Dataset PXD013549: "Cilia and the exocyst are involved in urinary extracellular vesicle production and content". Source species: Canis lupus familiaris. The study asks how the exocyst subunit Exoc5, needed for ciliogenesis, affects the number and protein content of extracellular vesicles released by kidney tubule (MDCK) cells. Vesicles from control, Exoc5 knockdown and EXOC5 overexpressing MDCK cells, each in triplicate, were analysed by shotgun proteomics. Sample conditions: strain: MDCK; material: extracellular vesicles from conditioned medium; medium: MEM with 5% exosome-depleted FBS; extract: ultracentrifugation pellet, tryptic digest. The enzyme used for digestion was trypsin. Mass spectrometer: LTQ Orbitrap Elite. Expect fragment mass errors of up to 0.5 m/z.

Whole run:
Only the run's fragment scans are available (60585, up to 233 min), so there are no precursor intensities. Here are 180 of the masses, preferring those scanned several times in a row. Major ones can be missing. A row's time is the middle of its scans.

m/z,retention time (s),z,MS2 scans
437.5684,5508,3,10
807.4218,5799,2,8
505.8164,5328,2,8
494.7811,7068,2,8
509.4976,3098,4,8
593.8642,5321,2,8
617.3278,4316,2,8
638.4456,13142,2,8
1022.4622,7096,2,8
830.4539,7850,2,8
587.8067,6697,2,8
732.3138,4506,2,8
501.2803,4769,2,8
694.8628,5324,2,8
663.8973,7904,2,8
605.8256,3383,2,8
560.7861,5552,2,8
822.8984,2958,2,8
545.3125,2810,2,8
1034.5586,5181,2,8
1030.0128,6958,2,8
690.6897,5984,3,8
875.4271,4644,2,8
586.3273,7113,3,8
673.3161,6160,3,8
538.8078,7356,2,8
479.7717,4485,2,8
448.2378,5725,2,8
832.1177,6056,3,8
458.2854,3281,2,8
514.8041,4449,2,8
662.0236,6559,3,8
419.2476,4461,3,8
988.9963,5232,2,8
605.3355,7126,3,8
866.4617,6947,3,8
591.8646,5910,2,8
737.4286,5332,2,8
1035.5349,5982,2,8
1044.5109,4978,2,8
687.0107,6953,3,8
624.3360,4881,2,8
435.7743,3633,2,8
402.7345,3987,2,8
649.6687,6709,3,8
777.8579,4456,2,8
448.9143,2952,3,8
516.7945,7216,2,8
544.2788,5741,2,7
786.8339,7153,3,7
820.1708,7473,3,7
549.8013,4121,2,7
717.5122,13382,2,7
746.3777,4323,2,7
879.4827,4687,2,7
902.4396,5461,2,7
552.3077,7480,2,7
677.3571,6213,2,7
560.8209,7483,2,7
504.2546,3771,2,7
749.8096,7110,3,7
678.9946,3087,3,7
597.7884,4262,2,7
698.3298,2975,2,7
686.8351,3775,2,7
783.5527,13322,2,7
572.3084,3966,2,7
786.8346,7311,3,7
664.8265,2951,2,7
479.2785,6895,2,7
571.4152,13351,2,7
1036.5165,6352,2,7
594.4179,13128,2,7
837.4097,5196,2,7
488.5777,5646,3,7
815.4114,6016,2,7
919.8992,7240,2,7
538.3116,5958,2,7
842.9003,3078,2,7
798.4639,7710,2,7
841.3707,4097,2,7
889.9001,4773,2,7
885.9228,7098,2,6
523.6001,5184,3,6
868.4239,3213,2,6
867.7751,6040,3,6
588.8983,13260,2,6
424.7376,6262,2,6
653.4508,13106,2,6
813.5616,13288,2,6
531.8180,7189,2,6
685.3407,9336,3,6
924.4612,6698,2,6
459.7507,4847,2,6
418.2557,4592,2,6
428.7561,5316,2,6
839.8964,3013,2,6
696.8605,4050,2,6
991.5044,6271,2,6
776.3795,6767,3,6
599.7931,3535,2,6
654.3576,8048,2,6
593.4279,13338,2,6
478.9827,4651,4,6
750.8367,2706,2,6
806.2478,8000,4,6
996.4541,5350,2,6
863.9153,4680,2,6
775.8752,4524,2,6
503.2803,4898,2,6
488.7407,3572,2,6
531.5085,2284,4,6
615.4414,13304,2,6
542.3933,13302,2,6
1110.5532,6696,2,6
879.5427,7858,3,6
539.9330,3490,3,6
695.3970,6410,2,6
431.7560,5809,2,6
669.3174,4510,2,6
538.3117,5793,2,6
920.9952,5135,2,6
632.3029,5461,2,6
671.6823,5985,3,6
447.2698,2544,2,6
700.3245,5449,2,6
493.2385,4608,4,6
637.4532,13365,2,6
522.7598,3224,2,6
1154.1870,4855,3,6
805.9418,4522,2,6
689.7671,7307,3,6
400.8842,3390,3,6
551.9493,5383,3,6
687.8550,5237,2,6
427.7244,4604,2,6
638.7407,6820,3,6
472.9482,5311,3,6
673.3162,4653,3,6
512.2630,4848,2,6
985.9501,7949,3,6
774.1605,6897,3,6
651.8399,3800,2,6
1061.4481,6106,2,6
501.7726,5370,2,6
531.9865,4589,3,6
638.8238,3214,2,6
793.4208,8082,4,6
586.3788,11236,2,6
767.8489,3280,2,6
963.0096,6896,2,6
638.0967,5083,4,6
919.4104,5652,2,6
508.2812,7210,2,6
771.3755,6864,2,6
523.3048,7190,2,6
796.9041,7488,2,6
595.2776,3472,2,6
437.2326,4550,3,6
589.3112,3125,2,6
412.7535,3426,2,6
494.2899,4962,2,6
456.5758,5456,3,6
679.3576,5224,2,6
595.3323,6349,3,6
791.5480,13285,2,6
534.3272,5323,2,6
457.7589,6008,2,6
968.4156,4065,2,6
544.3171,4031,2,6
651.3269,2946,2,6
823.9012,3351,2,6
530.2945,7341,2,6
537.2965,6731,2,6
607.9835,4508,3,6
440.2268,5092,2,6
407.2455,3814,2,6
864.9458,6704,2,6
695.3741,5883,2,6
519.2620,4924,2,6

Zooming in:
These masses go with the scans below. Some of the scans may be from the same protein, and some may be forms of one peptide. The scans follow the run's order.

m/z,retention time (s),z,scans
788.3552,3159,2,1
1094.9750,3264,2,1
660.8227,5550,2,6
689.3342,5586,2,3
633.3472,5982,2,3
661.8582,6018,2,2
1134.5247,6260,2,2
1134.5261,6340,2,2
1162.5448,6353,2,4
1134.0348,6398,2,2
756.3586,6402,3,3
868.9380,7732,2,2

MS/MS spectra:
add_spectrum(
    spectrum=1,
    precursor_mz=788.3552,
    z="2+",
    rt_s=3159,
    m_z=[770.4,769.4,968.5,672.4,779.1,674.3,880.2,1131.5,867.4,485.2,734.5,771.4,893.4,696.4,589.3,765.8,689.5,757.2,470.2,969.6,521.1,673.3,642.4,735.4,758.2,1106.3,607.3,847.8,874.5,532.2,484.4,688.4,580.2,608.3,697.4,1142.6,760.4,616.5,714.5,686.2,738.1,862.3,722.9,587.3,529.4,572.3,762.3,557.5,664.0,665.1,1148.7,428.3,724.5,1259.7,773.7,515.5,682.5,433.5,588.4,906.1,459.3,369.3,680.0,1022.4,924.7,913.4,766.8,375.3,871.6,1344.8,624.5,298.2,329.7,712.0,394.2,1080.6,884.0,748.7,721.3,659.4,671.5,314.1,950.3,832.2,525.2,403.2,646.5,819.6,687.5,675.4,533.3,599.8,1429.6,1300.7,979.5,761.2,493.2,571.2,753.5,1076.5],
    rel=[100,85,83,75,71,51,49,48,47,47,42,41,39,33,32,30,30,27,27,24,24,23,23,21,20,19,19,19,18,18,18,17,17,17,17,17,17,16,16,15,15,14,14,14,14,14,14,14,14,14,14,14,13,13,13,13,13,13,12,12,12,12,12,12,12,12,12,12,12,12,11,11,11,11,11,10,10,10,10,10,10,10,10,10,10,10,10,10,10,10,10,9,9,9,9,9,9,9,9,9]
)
Match: PMSEYPTYHTHGR (almost certain)
Marked peaks: b3-H2O (298.2), y3 (369.3), y4 (470.2), a5 (580.2), y5-H2O (589.3), y5 (607.3), y11^2 (674.3), y6 (770.4), y6+i (771.4), parent-H2O^2 (779.1), y8 (968.5), y8+i (969.6), y9 (1131.5)

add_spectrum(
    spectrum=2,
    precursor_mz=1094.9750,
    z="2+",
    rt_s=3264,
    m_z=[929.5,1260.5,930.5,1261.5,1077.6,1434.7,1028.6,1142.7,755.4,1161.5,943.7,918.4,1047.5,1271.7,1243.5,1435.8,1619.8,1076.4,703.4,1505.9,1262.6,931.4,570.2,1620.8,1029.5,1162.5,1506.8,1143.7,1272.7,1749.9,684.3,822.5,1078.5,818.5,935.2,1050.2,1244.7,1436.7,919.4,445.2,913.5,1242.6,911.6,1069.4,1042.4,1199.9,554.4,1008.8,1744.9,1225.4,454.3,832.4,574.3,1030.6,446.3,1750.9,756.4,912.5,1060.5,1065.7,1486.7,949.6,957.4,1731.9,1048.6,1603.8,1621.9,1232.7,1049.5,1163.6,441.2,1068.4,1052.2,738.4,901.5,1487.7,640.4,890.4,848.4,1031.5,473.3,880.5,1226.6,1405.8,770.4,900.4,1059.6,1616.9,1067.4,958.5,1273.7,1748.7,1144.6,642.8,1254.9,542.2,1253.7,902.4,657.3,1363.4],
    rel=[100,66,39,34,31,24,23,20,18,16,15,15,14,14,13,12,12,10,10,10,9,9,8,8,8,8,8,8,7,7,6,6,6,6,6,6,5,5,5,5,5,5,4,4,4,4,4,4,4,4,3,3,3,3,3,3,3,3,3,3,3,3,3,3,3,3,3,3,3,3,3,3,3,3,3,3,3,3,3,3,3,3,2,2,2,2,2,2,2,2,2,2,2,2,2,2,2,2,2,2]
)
Match: SSEHENAYENVPEEEGNVR (almost certain)
Marked peaks: b4 (441.2), a5 (542.2), b5 (570.2), y5 (574.3), b6 (684.3), y6 (703.4), b7-NH3 (738.4), b7 (755.4), b7+i (756.4), y7 (832.4), a8 (890.4), b8-H2O (900.4), y8-H2O (911.6), b8 (918.4), b8+i (919.4), y8 (929.5), y8+i (930.5), y16^2 (943.7), y9 (1028.6), y9+i (1029.5), b9 (1047.5), b9+i (1048.6), y10 (1142.7), y10+i (1143.7), b10 (1161.5), b10+i (1162.5), b11-H2O (1242.6), b11-NH3 (1243.5), y11-H2O (1253.7), b11 (1260.5), b11+i (1261.5), y11 (1271.7), y11+i (1272.7), y12 (1434.7), y12+i (1435.8), b13 (1486.7), y13 (1505.9), y13+i (1506.8), y14 (1619.8), y14+i (1620.8)

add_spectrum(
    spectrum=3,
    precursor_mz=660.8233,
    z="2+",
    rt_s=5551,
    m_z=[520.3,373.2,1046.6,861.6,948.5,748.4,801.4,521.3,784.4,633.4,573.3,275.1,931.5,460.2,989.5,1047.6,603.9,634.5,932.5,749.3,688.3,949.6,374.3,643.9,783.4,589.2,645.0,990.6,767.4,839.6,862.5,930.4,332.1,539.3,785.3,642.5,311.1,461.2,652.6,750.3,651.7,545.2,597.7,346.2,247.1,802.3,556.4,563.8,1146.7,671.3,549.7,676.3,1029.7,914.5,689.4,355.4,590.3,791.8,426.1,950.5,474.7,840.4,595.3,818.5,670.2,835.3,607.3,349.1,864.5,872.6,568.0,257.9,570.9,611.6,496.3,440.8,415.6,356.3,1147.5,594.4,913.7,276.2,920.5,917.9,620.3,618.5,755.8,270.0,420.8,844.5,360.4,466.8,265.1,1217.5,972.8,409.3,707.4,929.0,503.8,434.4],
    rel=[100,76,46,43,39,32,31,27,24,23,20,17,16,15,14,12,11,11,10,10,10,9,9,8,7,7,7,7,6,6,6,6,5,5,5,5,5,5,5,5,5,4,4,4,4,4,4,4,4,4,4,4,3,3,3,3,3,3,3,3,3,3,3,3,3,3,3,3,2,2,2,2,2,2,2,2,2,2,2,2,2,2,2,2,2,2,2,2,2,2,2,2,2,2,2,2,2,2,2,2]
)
Match: NC[Carbamidomethyl]GQLDIFPTR (almost certain)
Marked peaks: a2 (247.1), b2 (275.1), y2 (276.2), b3 (332.1), y3 (373.2), y3+i (374.3), b4 (460.2), b4+i (461.2), y4 (520.3), y4+i (521.3), b5-NH3 (556.4), b5 (573.3), y10^2 (603.9), y5 (633.4), y5+i (634.5), b6-NH3 (671.3), b6 (688.3), b6+i (689.4), y6 (748.4), y6+i (749.3), b7-H2O (783.4), b7-NH3 (784.4), b7-NH3+i (785.3), b7 (801.4), b7+i (802.3), y7 (861.6), y7+i (862.5), b8-H2O (930.4), b8-NH3 (931.5), b8-NH3+i (932.5), b8 (948.5), b8+i (949.6), y8 (989.5), y8+i (990.6), y9-NH3 (1029.7), y9 (1046.6), y9+i (1047.6)

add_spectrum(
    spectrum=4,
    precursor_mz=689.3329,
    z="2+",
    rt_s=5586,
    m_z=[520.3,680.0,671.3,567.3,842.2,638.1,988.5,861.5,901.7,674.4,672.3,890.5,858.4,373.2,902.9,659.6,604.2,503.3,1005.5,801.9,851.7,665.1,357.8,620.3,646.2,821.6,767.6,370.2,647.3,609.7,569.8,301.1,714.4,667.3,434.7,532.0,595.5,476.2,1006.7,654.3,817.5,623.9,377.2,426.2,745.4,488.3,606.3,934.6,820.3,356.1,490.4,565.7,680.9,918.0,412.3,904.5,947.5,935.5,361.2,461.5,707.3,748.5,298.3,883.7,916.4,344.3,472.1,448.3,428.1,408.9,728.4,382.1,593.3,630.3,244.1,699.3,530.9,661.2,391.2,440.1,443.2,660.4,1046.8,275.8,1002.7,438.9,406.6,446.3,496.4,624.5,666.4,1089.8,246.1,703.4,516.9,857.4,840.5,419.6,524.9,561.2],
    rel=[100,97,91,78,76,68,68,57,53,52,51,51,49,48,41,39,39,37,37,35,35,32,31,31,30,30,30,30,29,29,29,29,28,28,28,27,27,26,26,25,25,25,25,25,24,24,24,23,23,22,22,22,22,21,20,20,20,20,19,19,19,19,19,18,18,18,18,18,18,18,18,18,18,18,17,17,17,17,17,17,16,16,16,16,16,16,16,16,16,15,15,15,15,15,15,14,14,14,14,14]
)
Compared with scan 3, this peptide measures about 57.02 Da heavier. The peaks in common include that scan's y3, y4, y6 and y7. Shifted by that mass: that scan's b5 to 630.3, b6 to 745.4, b7 to 858.4, b8 to 1005.5.
Match: [Carbamidomethyl]-NC[Carbamidomethyl]GQLDIFPTR (highly likely)
Marked peaks: a3 (361.2), y3 (373.2), y4 (520.3), b5 (630.3), b6 (745.4), y6 (748.5), b7 (858.4), y7 (861.5), b8 (1005.5)

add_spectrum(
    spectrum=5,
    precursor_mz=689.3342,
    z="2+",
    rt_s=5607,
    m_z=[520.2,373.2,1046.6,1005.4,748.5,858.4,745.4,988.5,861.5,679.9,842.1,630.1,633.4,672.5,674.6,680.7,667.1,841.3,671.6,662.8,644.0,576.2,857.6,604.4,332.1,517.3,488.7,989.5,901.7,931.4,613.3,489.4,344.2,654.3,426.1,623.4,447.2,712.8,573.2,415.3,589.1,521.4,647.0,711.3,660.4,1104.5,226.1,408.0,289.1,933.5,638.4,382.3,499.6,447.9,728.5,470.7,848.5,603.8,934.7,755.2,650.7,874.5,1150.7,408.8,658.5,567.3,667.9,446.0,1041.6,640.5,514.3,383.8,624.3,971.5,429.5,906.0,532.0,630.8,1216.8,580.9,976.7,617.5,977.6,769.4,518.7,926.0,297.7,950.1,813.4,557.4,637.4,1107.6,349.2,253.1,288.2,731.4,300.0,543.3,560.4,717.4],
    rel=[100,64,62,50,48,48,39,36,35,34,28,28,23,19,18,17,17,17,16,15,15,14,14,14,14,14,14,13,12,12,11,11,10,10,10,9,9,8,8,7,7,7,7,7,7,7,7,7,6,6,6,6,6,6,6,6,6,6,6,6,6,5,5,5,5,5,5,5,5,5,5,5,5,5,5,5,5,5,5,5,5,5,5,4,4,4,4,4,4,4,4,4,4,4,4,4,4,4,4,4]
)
Same precursor as scan 4 and at about the same time. Recurring here: scan 4's b6, b7, b8, y3, y4, y6 and y7.
Match: [Carbamidomethyl]-NC[Carbamidomethyl]GQLDIFPTR (highly likely)
Marked peaks: b2 (332.1), y3 (373.2), b4 (517.3), y4 (520.2), y4+i (521.4), y10^2 (603.8), b5-NH3 (613.3), y5 (633.4), parent-H2O^2 (679.9), y6-NH3 (731.4), b6 (745.4), y6 (748.5), b7-NH3 (841.3), b7 (858.4), y7 (861.5), y8-H2O (971.5), y8 (989.5), b8 (1005.4), y9 (1046.6)

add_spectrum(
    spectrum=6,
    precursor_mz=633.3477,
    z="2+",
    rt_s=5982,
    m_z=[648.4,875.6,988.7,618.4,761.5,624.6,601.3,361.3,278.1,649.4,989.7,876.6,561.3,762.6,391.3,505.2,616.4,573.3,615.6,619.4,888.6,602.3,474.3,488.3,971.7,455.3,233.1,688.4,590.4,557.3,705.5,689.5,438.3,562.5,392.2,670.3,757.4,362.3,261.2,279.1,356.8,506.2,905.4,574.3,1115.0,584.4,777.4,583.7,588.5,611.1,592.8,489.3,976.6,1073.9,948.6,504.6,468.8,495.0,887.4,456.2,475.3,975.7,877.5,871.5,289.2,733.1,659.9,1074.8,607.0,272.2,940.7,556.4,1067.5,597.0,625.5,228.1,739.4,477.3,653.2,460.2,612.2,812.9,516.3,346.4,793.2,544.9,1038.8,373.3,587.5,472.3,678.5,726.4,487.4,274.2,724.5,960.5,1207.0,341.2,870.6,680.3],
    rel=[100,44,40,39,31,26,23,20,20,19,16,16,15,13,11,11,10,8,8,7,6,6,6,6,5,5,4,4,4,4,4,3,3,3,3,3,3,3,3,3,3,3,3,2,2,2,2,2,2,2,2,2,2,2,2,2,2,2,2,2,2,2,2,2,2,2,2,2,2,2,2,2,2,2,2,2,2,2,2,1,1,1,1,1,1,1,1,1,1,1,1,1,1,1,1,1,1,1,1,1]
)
Match: YNLNISSISVR (almost certain)
Marked peaks: b2-NH3 (261.2), b2 (278.1), y3 (361.3), y3+i (362.3), b3 (391.3), b3+i (392.2), y8^2 (438.3), y4 (474.3), y4+i (475.3), b4-NH3 (488.3), b4-NH3+i (489.3), b4 (505.2), b4+i (506.2), y5 (561.3), y5+i (562.5), a5 (590.4), b5-NH3 (601.3), b5-NH3+i (602.3), b5 (618.4), b5+i (619.4), parent-H2O^2 (624.6), y6 (648.4), y6+i (649.4), b6-NH3 (688.4), b6 (705.5), y7 (761.5), y7+i (762.6), y8 (875.6), y8+i (876.6), b8-NH3 (888.6), b8 (905.4), y9-NH3 (971.7), y9 (988.7), y9+i (989.7)

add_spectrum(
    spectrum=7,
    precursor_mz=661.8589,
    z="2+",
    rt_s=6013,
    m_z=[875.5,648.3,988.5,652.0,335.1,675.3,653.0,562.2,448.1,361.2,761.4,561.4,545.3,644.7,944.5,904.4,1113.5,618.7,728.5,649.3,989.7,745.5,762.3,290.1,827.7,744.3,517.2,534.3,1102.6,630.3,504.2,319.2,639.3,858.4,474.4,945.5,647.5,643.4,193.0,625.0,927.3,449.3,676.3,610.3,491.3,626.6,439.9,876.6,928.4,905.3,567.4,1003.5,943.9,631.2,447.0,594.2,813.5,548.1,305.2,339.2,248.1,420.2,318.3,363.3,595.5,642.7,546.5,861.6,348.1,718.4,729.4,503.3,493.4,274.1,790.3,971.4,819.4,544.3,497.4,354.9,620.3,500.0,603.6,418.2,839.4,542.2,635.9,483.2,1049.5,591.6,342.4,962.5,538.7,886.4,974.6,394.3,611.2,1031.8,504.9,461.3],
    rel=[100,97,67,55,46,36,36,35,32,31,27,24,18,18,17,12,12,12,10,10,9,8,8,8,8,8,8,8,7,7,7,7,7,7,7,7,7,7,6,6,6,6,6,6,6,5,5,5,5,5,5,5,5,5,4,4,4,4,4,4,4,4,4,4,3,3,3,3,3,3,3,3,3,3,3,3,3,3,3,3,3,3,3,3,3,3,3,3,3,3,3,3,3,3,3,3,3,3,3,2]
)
Against scan 6, the neutral mass is about 57.02 Da heavier. Recurring here: that scan's y3, y4, y5, y6, y7, y8 and y9. Moved by the same mass: scan 6's b2 to 335.1, b3 to 448.1, b4 to 562.2, b5 to 675.3, b6 to 762.3.
Match: [Carbamidomethyl]-YNLNISSISVR (highly likely)
Marked peaks: a1 (193.0), y2 (274.1), b2 (335.1), y3 (361.2), a3 (420.2), b3 (448.1), b3+i (449.3), y4 (474.4), b4-NH3 (545.3), y5 (561.4), b4 (562.2), y6-H2O (630.3), y6 (648.3), y6+i (649.3), b5 (675.3), b5+i (676.3), b6-NH3 (745.5), y7 (761.4), b6 (762.3), y8-NH3 (858.4), y8 (875.5), y8+i (876.6), b8-H2O (944.5), b8-H2O+i (945.5), b8 (962.5), y9 (988.5), y9+i (989.7), b9 (1049.5), y10 (1102.6)

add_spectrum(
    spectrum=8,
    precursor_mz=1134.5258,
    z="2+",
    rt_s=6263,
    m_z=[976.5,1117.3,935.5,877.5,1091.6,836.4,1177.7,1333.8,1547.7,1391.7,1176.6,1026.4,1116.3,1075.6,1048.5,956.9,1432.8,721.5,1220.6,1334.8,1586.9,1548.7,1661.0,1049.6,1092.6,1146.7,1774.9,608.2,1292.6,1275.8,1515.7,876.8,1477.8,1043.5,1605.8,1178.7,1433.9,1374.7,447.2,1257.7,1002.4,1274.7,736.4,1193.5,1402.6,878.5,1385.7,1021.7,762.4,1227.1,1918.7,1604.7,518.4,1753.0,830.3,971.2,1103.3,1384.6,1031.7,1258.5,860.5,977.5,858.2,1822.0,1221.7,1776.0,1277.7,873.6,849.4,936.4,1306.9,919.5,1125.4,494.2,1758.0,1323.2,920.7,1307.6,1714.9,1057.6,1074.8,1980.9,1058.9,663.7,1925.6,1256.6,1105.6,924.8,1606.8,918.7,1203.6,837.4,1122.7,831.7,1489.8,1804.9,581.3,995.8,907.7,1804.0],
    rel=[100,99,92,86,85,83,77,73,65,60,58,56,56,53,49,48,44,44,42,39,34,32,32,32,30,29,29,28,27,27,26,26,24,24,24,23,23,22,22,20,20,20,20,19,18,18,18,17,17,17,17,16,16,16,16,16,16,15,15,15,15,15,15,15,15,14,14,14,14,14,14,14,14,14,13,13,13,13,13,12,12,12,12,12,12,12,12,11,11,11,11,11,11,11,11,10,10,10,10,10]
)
Match: QFYDQALQQAVVDDEANN[Deamidated]AK (more likely than not); else QFYDQALQQAVVDDEAN[Deamidated]NAK (less likely)
Marked peaks (best match): y4 (447.2), y5 (518.4), b6-NH3 (736.4), y7 (762.4), b7-NH3 (849.4), y16^2 (858.2), y8 (877.5), y8+i (878.5), y9 (976.5), y10-H2O (1057.6), y10 (1075.6), b9-NH3 (1105.6), b9 (1122.7), y11 (1146.7), y12-H2O (1256.6), y12-NH3 (1257.7), y12 (1274.7), b11-NH3 (1275.8), b11 (1292.6), y13-NH3 (1385.7), b12 (1391.7), y13 (1402.6), b13-NH3 (1489.8), y15 (1586.9), y16 (1714.9), b16 (1822.0)

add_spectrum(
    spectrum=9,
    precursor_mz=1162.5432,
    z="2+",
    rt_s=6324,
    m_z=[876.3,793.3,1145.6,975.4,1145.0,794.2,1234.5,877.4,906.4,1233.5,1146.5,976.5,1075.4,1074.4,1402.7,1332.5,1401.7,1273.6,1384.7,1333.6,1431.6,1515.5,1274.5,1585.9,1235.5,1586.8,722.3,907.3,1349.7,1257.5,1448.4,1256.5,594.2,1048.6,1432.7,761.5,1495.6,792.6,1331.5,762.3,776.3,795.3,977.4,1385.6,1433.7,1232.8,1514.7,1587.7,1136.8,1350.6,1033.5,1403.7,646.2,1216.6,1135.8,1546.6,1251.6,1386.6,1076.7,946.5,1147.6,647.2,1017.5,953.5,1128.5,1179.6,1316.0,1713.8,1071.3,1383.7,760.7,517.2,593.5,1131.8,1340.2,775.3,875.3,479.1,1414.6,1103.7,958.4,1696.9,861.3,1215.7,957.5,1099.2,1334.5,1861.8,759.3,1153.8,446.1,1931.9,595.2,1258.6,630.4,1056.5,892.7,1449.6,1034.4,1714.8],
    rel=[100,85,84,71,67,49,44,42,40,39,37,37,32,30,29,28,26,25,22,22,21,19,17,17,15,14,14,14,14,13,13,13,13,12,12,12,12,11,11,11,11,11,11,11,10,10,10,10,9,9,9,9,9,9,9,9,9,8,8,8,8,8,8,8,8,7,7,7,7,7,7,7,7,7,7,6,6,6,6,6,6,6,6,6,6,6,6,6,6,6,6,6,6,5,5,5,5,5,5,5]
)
Match: [Carbamidomethyl]-QFYDQALQQAVVDDEANNAK (less likely); else QFYD[Carbamidomethyl]QALQQAVVDDEANNAK (less likely)
Marked peaks (best match): y4 (446.1), b3-NH3 (479.1), y5 (517.2), b4-NH3 (594.2), b4-NH3+i (595.2), y6 (646.2), b5-NH3 (722.3), y7 (761.5), b6-NH3 or y15^2 (793.3), y8 (876.3), y8+i (877.4), b7-NH3 (906.4), b7-NH3+i (907.3), y9-H2O (957.5), y9-NH3 (958.4), y9 (975.4), y9+i (976.5), b8-H2O (1033.5), y10-H2O (1056.5), y10 (1074.4), y11-NH3 (1128.5), y11 (1145.6), y11+i (1146.5), b9 (1179.6), b10-NH3 (1233.5), y12-NH3 (1256.5), y12 (1273.6), y12+i (1274.5), b11-H2O (1331.5), b11-NH3 (1332.5), b11-NH3+i (1333.6), b11 (1349.7), b11+i (1350.6), y13-H2O (1383.7), y13-NH3 (1384.7), y13-NH3+i (1385.6), y13 (1401.7), b12-NH3 (1431.6), b12-NH3+i (1432.7), y14 (1514.7), y16-NH3 (1696.9), y16 (1713.8), y16+i (1714.8), b16-NH3 (1861.8)

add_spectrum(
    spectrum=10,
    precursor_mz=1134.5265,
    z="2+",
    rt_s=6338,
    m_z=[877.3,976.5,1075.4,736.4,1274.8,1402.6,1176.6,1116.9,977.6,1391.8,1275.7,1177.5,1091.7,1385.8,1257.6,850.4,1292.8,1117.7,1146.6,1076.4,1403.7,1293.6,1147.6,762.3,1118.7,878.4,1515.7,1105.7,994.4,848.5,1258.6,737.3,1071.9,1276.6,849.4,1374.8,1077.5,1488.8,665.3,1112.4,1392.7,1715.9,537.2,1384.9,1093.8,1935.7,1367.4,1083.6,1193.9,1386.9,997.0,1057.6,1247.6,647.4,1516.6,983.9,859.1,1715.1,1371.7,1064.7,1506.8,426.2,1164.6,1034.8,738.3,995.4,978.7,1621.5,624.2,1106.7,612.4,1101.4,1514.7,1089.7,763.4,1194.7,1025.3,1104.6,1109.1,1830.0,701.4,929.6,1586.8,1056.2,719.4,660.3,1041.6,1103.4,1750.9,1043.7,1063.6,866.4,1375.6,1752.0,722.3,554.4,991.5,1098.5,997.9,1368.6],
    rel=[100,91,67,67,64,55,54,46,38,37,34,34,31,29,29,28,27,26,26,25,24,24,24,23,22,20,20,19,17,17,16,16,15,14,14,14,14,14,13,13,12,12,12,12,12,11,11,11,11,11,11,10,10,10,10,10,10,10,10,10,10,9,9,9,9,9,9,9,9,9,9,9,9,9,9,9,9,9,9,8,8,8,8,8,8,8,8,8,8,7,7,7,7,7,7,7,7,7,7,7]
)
Match: QFYDQALQQAVVDDEANN[Deamidated]AK (about even); else QFYDQALQQAVVDDEAN[Deamidated]NAK (about even)
Marked peaks (best match): b4-NH3 (537.2), b4 (554.4), y6 (647.4), b5-NH3 (665.3), b6-NH3 (736.4), b6-NH3+i (737.3), y7 (762.3), y7+i (763.4), b7-H2O (848.5), b7 (866.4), y8 (877.3), y8+i (878.4), y9 (976.5), y9+i (977.6), b8 (994.4), b8+i (995.4), y18^2 (997.0), y10-H2O (1057.6), y10 (1075.4), y10+i (1076.4), b9-H2O (1104.6), b9-NH3 (1105.7), b9-NH3+i (1106.7), y11 (1146.6), b10-NH3 (1176.6), b10-NH3+i (1177.5), y12-NH3 (1257.6), y12-NH3+i (1258.6), y12 (1274.8), y12+i (1275.7), b11 (1292.8), b11+i (1293.6), y13-NH3 (1385.8), y13-NH3+i (1386.9), b12 (1391.8), b12+i (1392.7), y13 (1402.6), y13+i (1403.7), b13-H2O (1488.8), b13 (1506.8), y14 (1515.7), y14+i (1516.6), y15 (1586.8), y16 (1715.1), y16+i (1715.9), b15 (1750.9), b15+i (1752.0), y17 (1830.0), b17 (1935.7)

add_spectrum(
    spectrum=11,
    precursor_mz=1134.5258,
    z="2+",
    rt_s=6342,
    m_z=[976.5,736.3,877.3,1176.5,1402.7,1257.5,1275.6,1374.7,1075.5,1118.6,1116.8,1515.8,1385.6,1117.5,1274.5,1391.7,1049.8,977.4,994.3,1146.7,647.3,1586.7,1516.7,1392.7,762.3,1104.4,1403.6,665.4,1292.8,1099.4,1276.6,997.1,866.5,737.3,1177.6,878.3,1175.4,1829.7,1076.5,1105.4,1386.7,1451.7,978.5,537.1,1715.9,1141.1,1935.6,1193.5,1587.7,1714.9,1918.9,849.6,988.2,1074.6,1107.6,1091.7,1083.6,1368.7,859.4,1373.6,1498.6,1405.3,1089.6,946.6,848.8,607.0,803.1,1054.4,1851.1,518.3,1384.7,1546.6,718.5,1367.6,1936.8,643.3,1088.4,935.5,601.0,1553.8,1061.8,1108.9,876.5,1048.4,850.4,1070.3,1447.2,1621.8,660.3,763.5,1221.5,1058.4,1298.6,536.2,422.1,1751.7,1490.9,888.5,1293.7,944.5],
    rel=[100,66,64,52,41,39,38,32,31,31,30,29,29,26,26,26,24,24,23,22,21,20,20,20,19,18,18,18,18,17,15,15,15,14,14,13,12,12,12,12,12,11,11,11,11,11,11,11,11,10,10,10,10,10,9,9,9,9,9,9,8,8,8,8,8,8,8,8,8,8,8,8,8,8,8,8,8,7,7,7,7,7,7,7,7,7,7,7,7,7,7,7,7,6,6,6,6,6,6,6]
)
Match: QFYDQALQQAVVDDEAN[Deamidated]NAK (more likely than not); else QFYDQALQQAVVDDEANN[Deamidated]AK (less likely)
Marked peaks (best match): b3-NH3 (422.1), y5 (518.3), b4-H2O (536.2), b4-NH3 (537.1), y6 (647.3), b5-NH3 (665.4), b6-NH3 (736.3), b6-NH3+i (737.3), y7 (762.3), y7+i (763.5), y8-H2O (859.4), b7 (866.5), y8 (877.3), y8+i (878.3), y9 (976.5), y18^2 (997.1), y10-NH3 (1058.4), y10 (1075.5), y10+i (1076.5), b9-H2O (1104.4), y11 (1146.7), b10-NH3 (1176.5), b10-NH3+i (1177.6), b10 (1193.5), y12-NH3 (1257.5), y12 (1274.5), b11-NH3 (1275.6), b11-NH3+i (1276.6), b12-H2O (1373.6), b12-NH3 (1374.7), y13-H2O (1384.7), y13-NH3 (1385.6), y13-NH3+i (1386.7), b12 (1391.7), b12+i (1392.7), y13 (1402.7), y13+i (1403.6), y14 (1515.8), y14+i (1516.7), y15 (1586.7), y15+i (1587.7), b14 (1621.8), y16 (1714.9), y16+i (1715.9), b17 (1936.8)

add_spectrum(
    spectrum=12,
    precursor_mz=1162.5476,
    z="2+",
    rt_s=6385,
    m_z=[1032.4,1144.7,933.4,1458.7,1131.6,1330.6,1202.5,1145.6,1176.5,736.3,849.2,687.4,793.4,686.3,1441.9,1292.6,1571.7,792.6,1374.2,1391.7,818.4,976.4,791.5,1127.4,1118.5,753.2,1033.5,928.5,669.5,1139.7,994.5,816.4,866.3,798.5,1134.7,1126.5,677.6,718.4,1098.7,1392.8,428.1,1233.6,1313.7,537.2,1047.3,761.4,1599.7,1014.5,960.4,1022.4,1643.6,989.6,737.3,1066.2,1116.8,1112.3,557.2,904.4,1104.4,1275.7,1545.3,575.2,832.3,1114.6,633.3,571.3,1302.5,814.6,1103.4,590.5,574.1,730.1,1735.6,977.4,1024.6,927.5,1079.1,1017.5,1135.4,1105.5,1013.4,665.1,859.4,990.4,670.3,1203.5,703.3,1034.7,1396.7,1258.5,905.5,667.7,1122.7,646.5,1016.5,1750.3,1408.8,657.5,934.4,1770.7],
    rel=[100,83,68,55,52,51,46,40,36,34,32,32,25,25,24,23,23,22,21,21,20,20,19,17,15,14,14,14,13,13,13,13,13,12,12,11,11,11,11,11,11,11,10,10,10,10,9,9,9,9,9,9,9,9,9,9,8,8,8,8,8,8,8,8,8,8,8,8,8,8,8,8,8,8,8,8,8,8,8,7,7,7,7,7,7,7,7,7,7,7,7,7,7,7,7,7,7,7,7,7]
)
Match: QFYDQALQQAVVDDE[Carbamidomethyl]ANNAK (less likely); else QFYDQALQQAVVDD[Carbamidomethyl]EANNAK (less likely); else QFYDQALQQAVVDDEANNAK[Carbamidomethyl] (less likely); else QFYDQALQQAVVD[Carbamidomethyl]DEANNAK (less likely)
Marked peaks (best match): y4-H2O (428.1), b4-NH3 (537.2), y6-NH3 (686.3), y6 (703.3), b6-NH3 (736.3), b6-NH3+i (737.3), b6 (753.2), y7 (818.4), b7 (866.3), y8 (933.4), y8+i (934.4), b8-H2O (976.4), b8 (994.5), y9-H2O (1014.5), y9 (1032.4), y9+i (1033.5), y19^2 (1098.7), b9-H2O (1104.4), b9 (1122.7), y10 (1131.6), y11 (1202.5), y11+i (1203.5), b11 (1292.6), y12 (1330.6), b12 (1391.7), b12+i (1392.8), y13 (1458.7), y14 (1571.7)

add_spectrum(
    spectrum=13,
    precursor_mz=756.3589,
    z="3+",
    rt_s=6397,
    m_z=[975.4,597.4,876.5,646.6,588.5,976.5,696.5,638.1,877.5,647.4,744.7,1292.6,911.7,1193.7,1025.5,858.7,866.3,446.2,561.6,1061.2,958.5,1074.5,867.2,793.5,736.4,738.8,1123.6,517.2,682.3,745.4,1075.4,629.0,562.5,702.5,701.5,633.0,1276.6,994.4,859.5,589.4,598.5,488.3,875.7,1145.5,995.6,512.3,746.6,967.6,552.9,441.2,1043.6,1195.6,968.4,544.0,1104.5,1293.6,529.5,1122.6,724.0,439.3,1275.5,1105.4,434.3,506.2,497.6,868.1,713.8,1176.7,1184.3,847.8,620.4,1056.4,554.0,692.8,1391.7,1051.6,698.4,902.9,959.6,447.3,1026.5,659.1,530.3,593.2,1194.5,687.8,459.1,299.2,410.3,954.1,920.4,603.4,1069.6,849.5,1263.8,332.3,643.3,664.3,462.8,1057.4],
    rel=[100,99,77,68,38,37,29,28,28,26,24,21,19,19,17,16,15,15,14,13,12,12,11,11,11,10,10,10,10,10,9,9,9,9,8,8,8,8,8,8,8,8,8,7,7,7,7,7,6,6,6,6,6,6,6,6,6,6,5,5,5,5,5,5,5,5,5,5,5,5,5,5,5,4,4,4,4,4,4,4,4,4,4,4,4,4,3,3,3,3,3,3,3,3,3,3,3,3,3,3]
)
Match: QFYDQALQQAVVDDEANNAK (almost certain)
Marked peaks: y3 (332.3), b3 (439.3), y4 (446.2), y4+i (447.3), y5 (517.2), b10-H2O^2 (588.5), b10^2 (597.4), y6 or b11^2 (646.6), b5-H2O (664.3), b5 (682.3), b12^2 (696.5), y13^2 (701.5), b6-NH3 (736.4), y15^2 (793.5), b7 (866.3), y8 (876.5), y8+i (877.5), b16^2 (911.7), y9-NH3 (958.5), y9-NH3+i (959.6), y9 (975.4), y9+i (976.5), b8 (994.4), b18^2 (1025.5), b19^2 or y19-H2O^2 (1061.2), y10 (1074.5), y10+i (1075.4), b9-H2O (1104.5), b9 (1122.6), y11 (1145.5), b10 (1193.7), b10+i (1194.5), b11 (1292.6), b11+i (1293.6), b12 (1391.7)

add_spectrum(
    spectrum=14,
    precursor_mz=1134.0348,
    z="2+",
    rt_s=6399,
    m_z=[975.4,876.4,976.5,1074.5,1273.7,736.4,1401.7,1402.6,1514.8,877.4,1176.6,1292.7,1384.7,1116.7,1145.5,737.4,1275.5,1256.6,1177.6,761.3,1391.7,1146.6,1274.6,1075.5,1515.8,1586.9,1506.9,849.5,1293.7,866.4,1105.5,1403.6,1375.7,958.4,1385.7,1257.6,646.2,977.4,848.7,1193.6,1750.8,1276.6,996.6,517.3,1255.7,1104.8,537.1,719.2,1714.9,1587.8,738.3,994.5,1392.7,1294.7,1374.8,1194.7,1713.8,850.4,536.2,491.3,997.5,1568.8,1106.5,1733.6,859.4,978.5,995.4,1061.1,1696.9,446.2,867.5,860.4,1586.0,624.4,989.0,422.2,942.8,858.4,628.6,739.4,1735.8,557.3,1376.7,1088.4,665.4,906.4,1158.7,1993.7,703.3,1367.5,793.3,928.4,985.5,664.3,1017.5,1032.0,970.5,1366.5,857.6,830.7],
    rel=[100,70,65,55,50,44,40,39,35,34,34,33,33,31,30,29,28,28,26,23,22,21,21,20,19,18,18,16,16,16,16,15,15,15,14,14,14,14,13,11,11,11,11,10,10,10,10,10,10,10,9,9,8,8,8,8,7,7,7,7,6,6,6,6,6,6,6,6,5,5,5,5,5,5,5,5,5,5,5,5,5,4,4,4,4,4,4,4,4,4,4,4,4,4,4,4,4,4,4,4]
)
The same neutral mass as scan 13, in a different charge state and at about the same time. The peaks in common include that scan's b11, b12, y4, y5, y8, y9, y10 and y11.
Match: QFYDQALQQAVVDDEANNAK (almost certain)
Marked peaks: b3-NH3 (422.2), y4 (446.2), y5 (517.3), b4-H2O (536.2), y6 (646.2), b5-H2O (664.3), b5-NH3 (665.4), b6-NH3 (736.4), y7 (761.3), b7-NH3 (849.5), b7-NH3+i (850.4), y16^2 (857.6), y8-H2O (858.4), y8-NH3 (859.4), b7 (866.4), b7+i (867.5), y8 (876.4), y8+i (877.4), y9-NH3 (958.4), y9 (975.4), y9+i (976.5), b8 (994.5), b8+i (995.4), y18^2 (996.6), y10 (1074.5), y10+i (1075.5), b9-NH3 (1105.5), b9-NH3+i (1106.5), y11 (1145.5), y11+i (1146.6), b10-NH3 (1176.6), b10-NH3+i (1177.6), b10 (1193.6), b10+i (1194.7), y12-H2O (1255.7), y12-NH3 (1256.6), y12-NH3+i (1257.6), y12 (1273.7), b11 (1292.7), b11+i (1293.7), b12-NH3 (1374.8), b12 (1391.7), b12+i (1392.7), y13 (1401.7), y13+i (1402.6), b13 (1506.9), y14 (1514.8), y14+i (1515.8), y15-NH3 (1568.8), y16-NH3 (1696.9), y16 (1713.8), y16+i (1714.9), b15 (1750.8)

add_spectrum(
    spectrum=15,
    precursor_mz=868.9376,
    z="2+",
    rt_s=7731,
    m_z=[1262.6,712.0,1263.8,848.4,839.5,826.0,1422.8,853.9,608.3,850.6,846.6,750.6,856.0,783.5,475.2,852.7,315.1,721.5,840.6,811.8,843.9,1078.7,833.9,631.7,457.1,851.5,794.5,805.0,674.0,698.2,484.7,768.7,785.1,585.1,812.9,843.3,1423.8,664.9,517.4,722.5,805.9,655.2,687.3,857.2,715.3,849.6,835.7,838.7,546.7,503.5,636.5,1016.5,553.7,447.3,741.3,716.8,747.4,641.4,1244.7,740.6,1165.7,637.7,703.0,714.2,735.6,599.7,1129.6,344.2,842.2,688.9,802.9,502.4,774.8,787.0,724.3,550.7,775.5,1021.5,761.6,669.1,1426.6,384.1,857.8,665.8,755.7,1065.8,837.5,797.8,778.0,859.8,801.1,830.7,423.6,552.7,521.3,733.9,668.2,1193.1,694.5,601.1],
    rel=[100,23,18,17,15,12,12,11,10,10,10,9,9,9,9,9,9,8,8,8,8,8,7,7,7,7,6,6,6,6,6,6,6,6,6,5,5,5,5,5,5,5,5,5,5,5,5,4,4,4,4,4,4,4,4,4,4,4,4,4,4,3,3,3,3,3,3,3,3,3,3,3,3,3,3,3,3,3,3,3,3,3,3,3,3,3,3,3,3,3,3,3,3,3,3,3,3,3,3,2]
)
Match: NSLC[Carbamidomethyl]PSGSNVISNLFK (almost certain)
Marked peaks: b3 (315.1), a4 (447.3), b4 (475.2), y4 (521.3), y5 (608.3), b6-H2O (641.4), y13^2 (712.0), y6 (721.5), y6+i (722.5), b10 (1016.5), y10 (1078.7), b11 (1129.6), y11 (1165.7), y12-H2O (1244.7), y12 (1262.6), y12+i (1263.8), y13 (1422.8), y13+i (1423.8), b14-NH3 (1426.6)

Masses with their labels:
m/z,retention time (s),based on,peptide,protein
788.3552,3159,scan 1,PMSEYPTYHTHGR,MUC1
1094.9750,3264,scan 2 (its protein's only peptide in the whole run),SSEHENAYENVPEEEGNVR,PDZK1IP1 (rests on one peptide)
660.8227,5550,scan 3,NC[Carbamidomethyl]GQLDIFPTR,MUC1
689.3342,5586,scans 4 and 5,[Carbamidomethyl]-NC[Carbamidomethyl]GQLDIFPTR,MUC1
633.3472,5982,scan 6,YNLNISSISVR,MUC1
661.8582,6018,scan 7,[Carbamidomethyl]-YNLNISSISVR,MUC1
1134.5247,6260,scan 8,QFYDQALQQAVVDDEANN[Deamidated]AK (site uncertain),Tetraspanin (A0A8C0NNR9)
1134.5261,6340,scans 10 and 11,QFYDQALQQAVVDDEAN[Deamidated]NAK (site uncertain),Tetraspanin (A0A8C0NNR9)
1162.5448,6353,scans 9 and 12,QFYDQALQQAVVDDE[Carbamidomethyl]ANNAK (only a guess),"Tetraspanin (A0A8C0NNR9), if the peptide is right"
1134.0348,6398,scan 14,QFYDQALQQAVVDDEANNAK,Tetraspanin (A0A8C0NNR9)
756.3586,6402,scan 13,QFYDQALQQAVVDDEANNAK,Tetraspanin (A0A8C0NNR9)
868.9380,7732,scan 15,NSLC[Carbamidomethyl]PSGSNVISNLFK,Tetraspanin (A0A8C0NNR9)

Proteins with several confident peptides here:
- Scans 1, 3, 4, 5, 6 and 7: 3 peptides of Mucin-1 (MUC1, A0A8C0PE41). These scans cover residues 414-424, 472-482 and 487-499 of its 537 residues.
- Scans 8, 10, 11, 13, 14 and 15: 2 peptides of Tetraspanin (A0A8C0NNR9). These scans cover residues 430-449 and 477-492 of its 541 residues. Scans 9 and 12 may belong here too.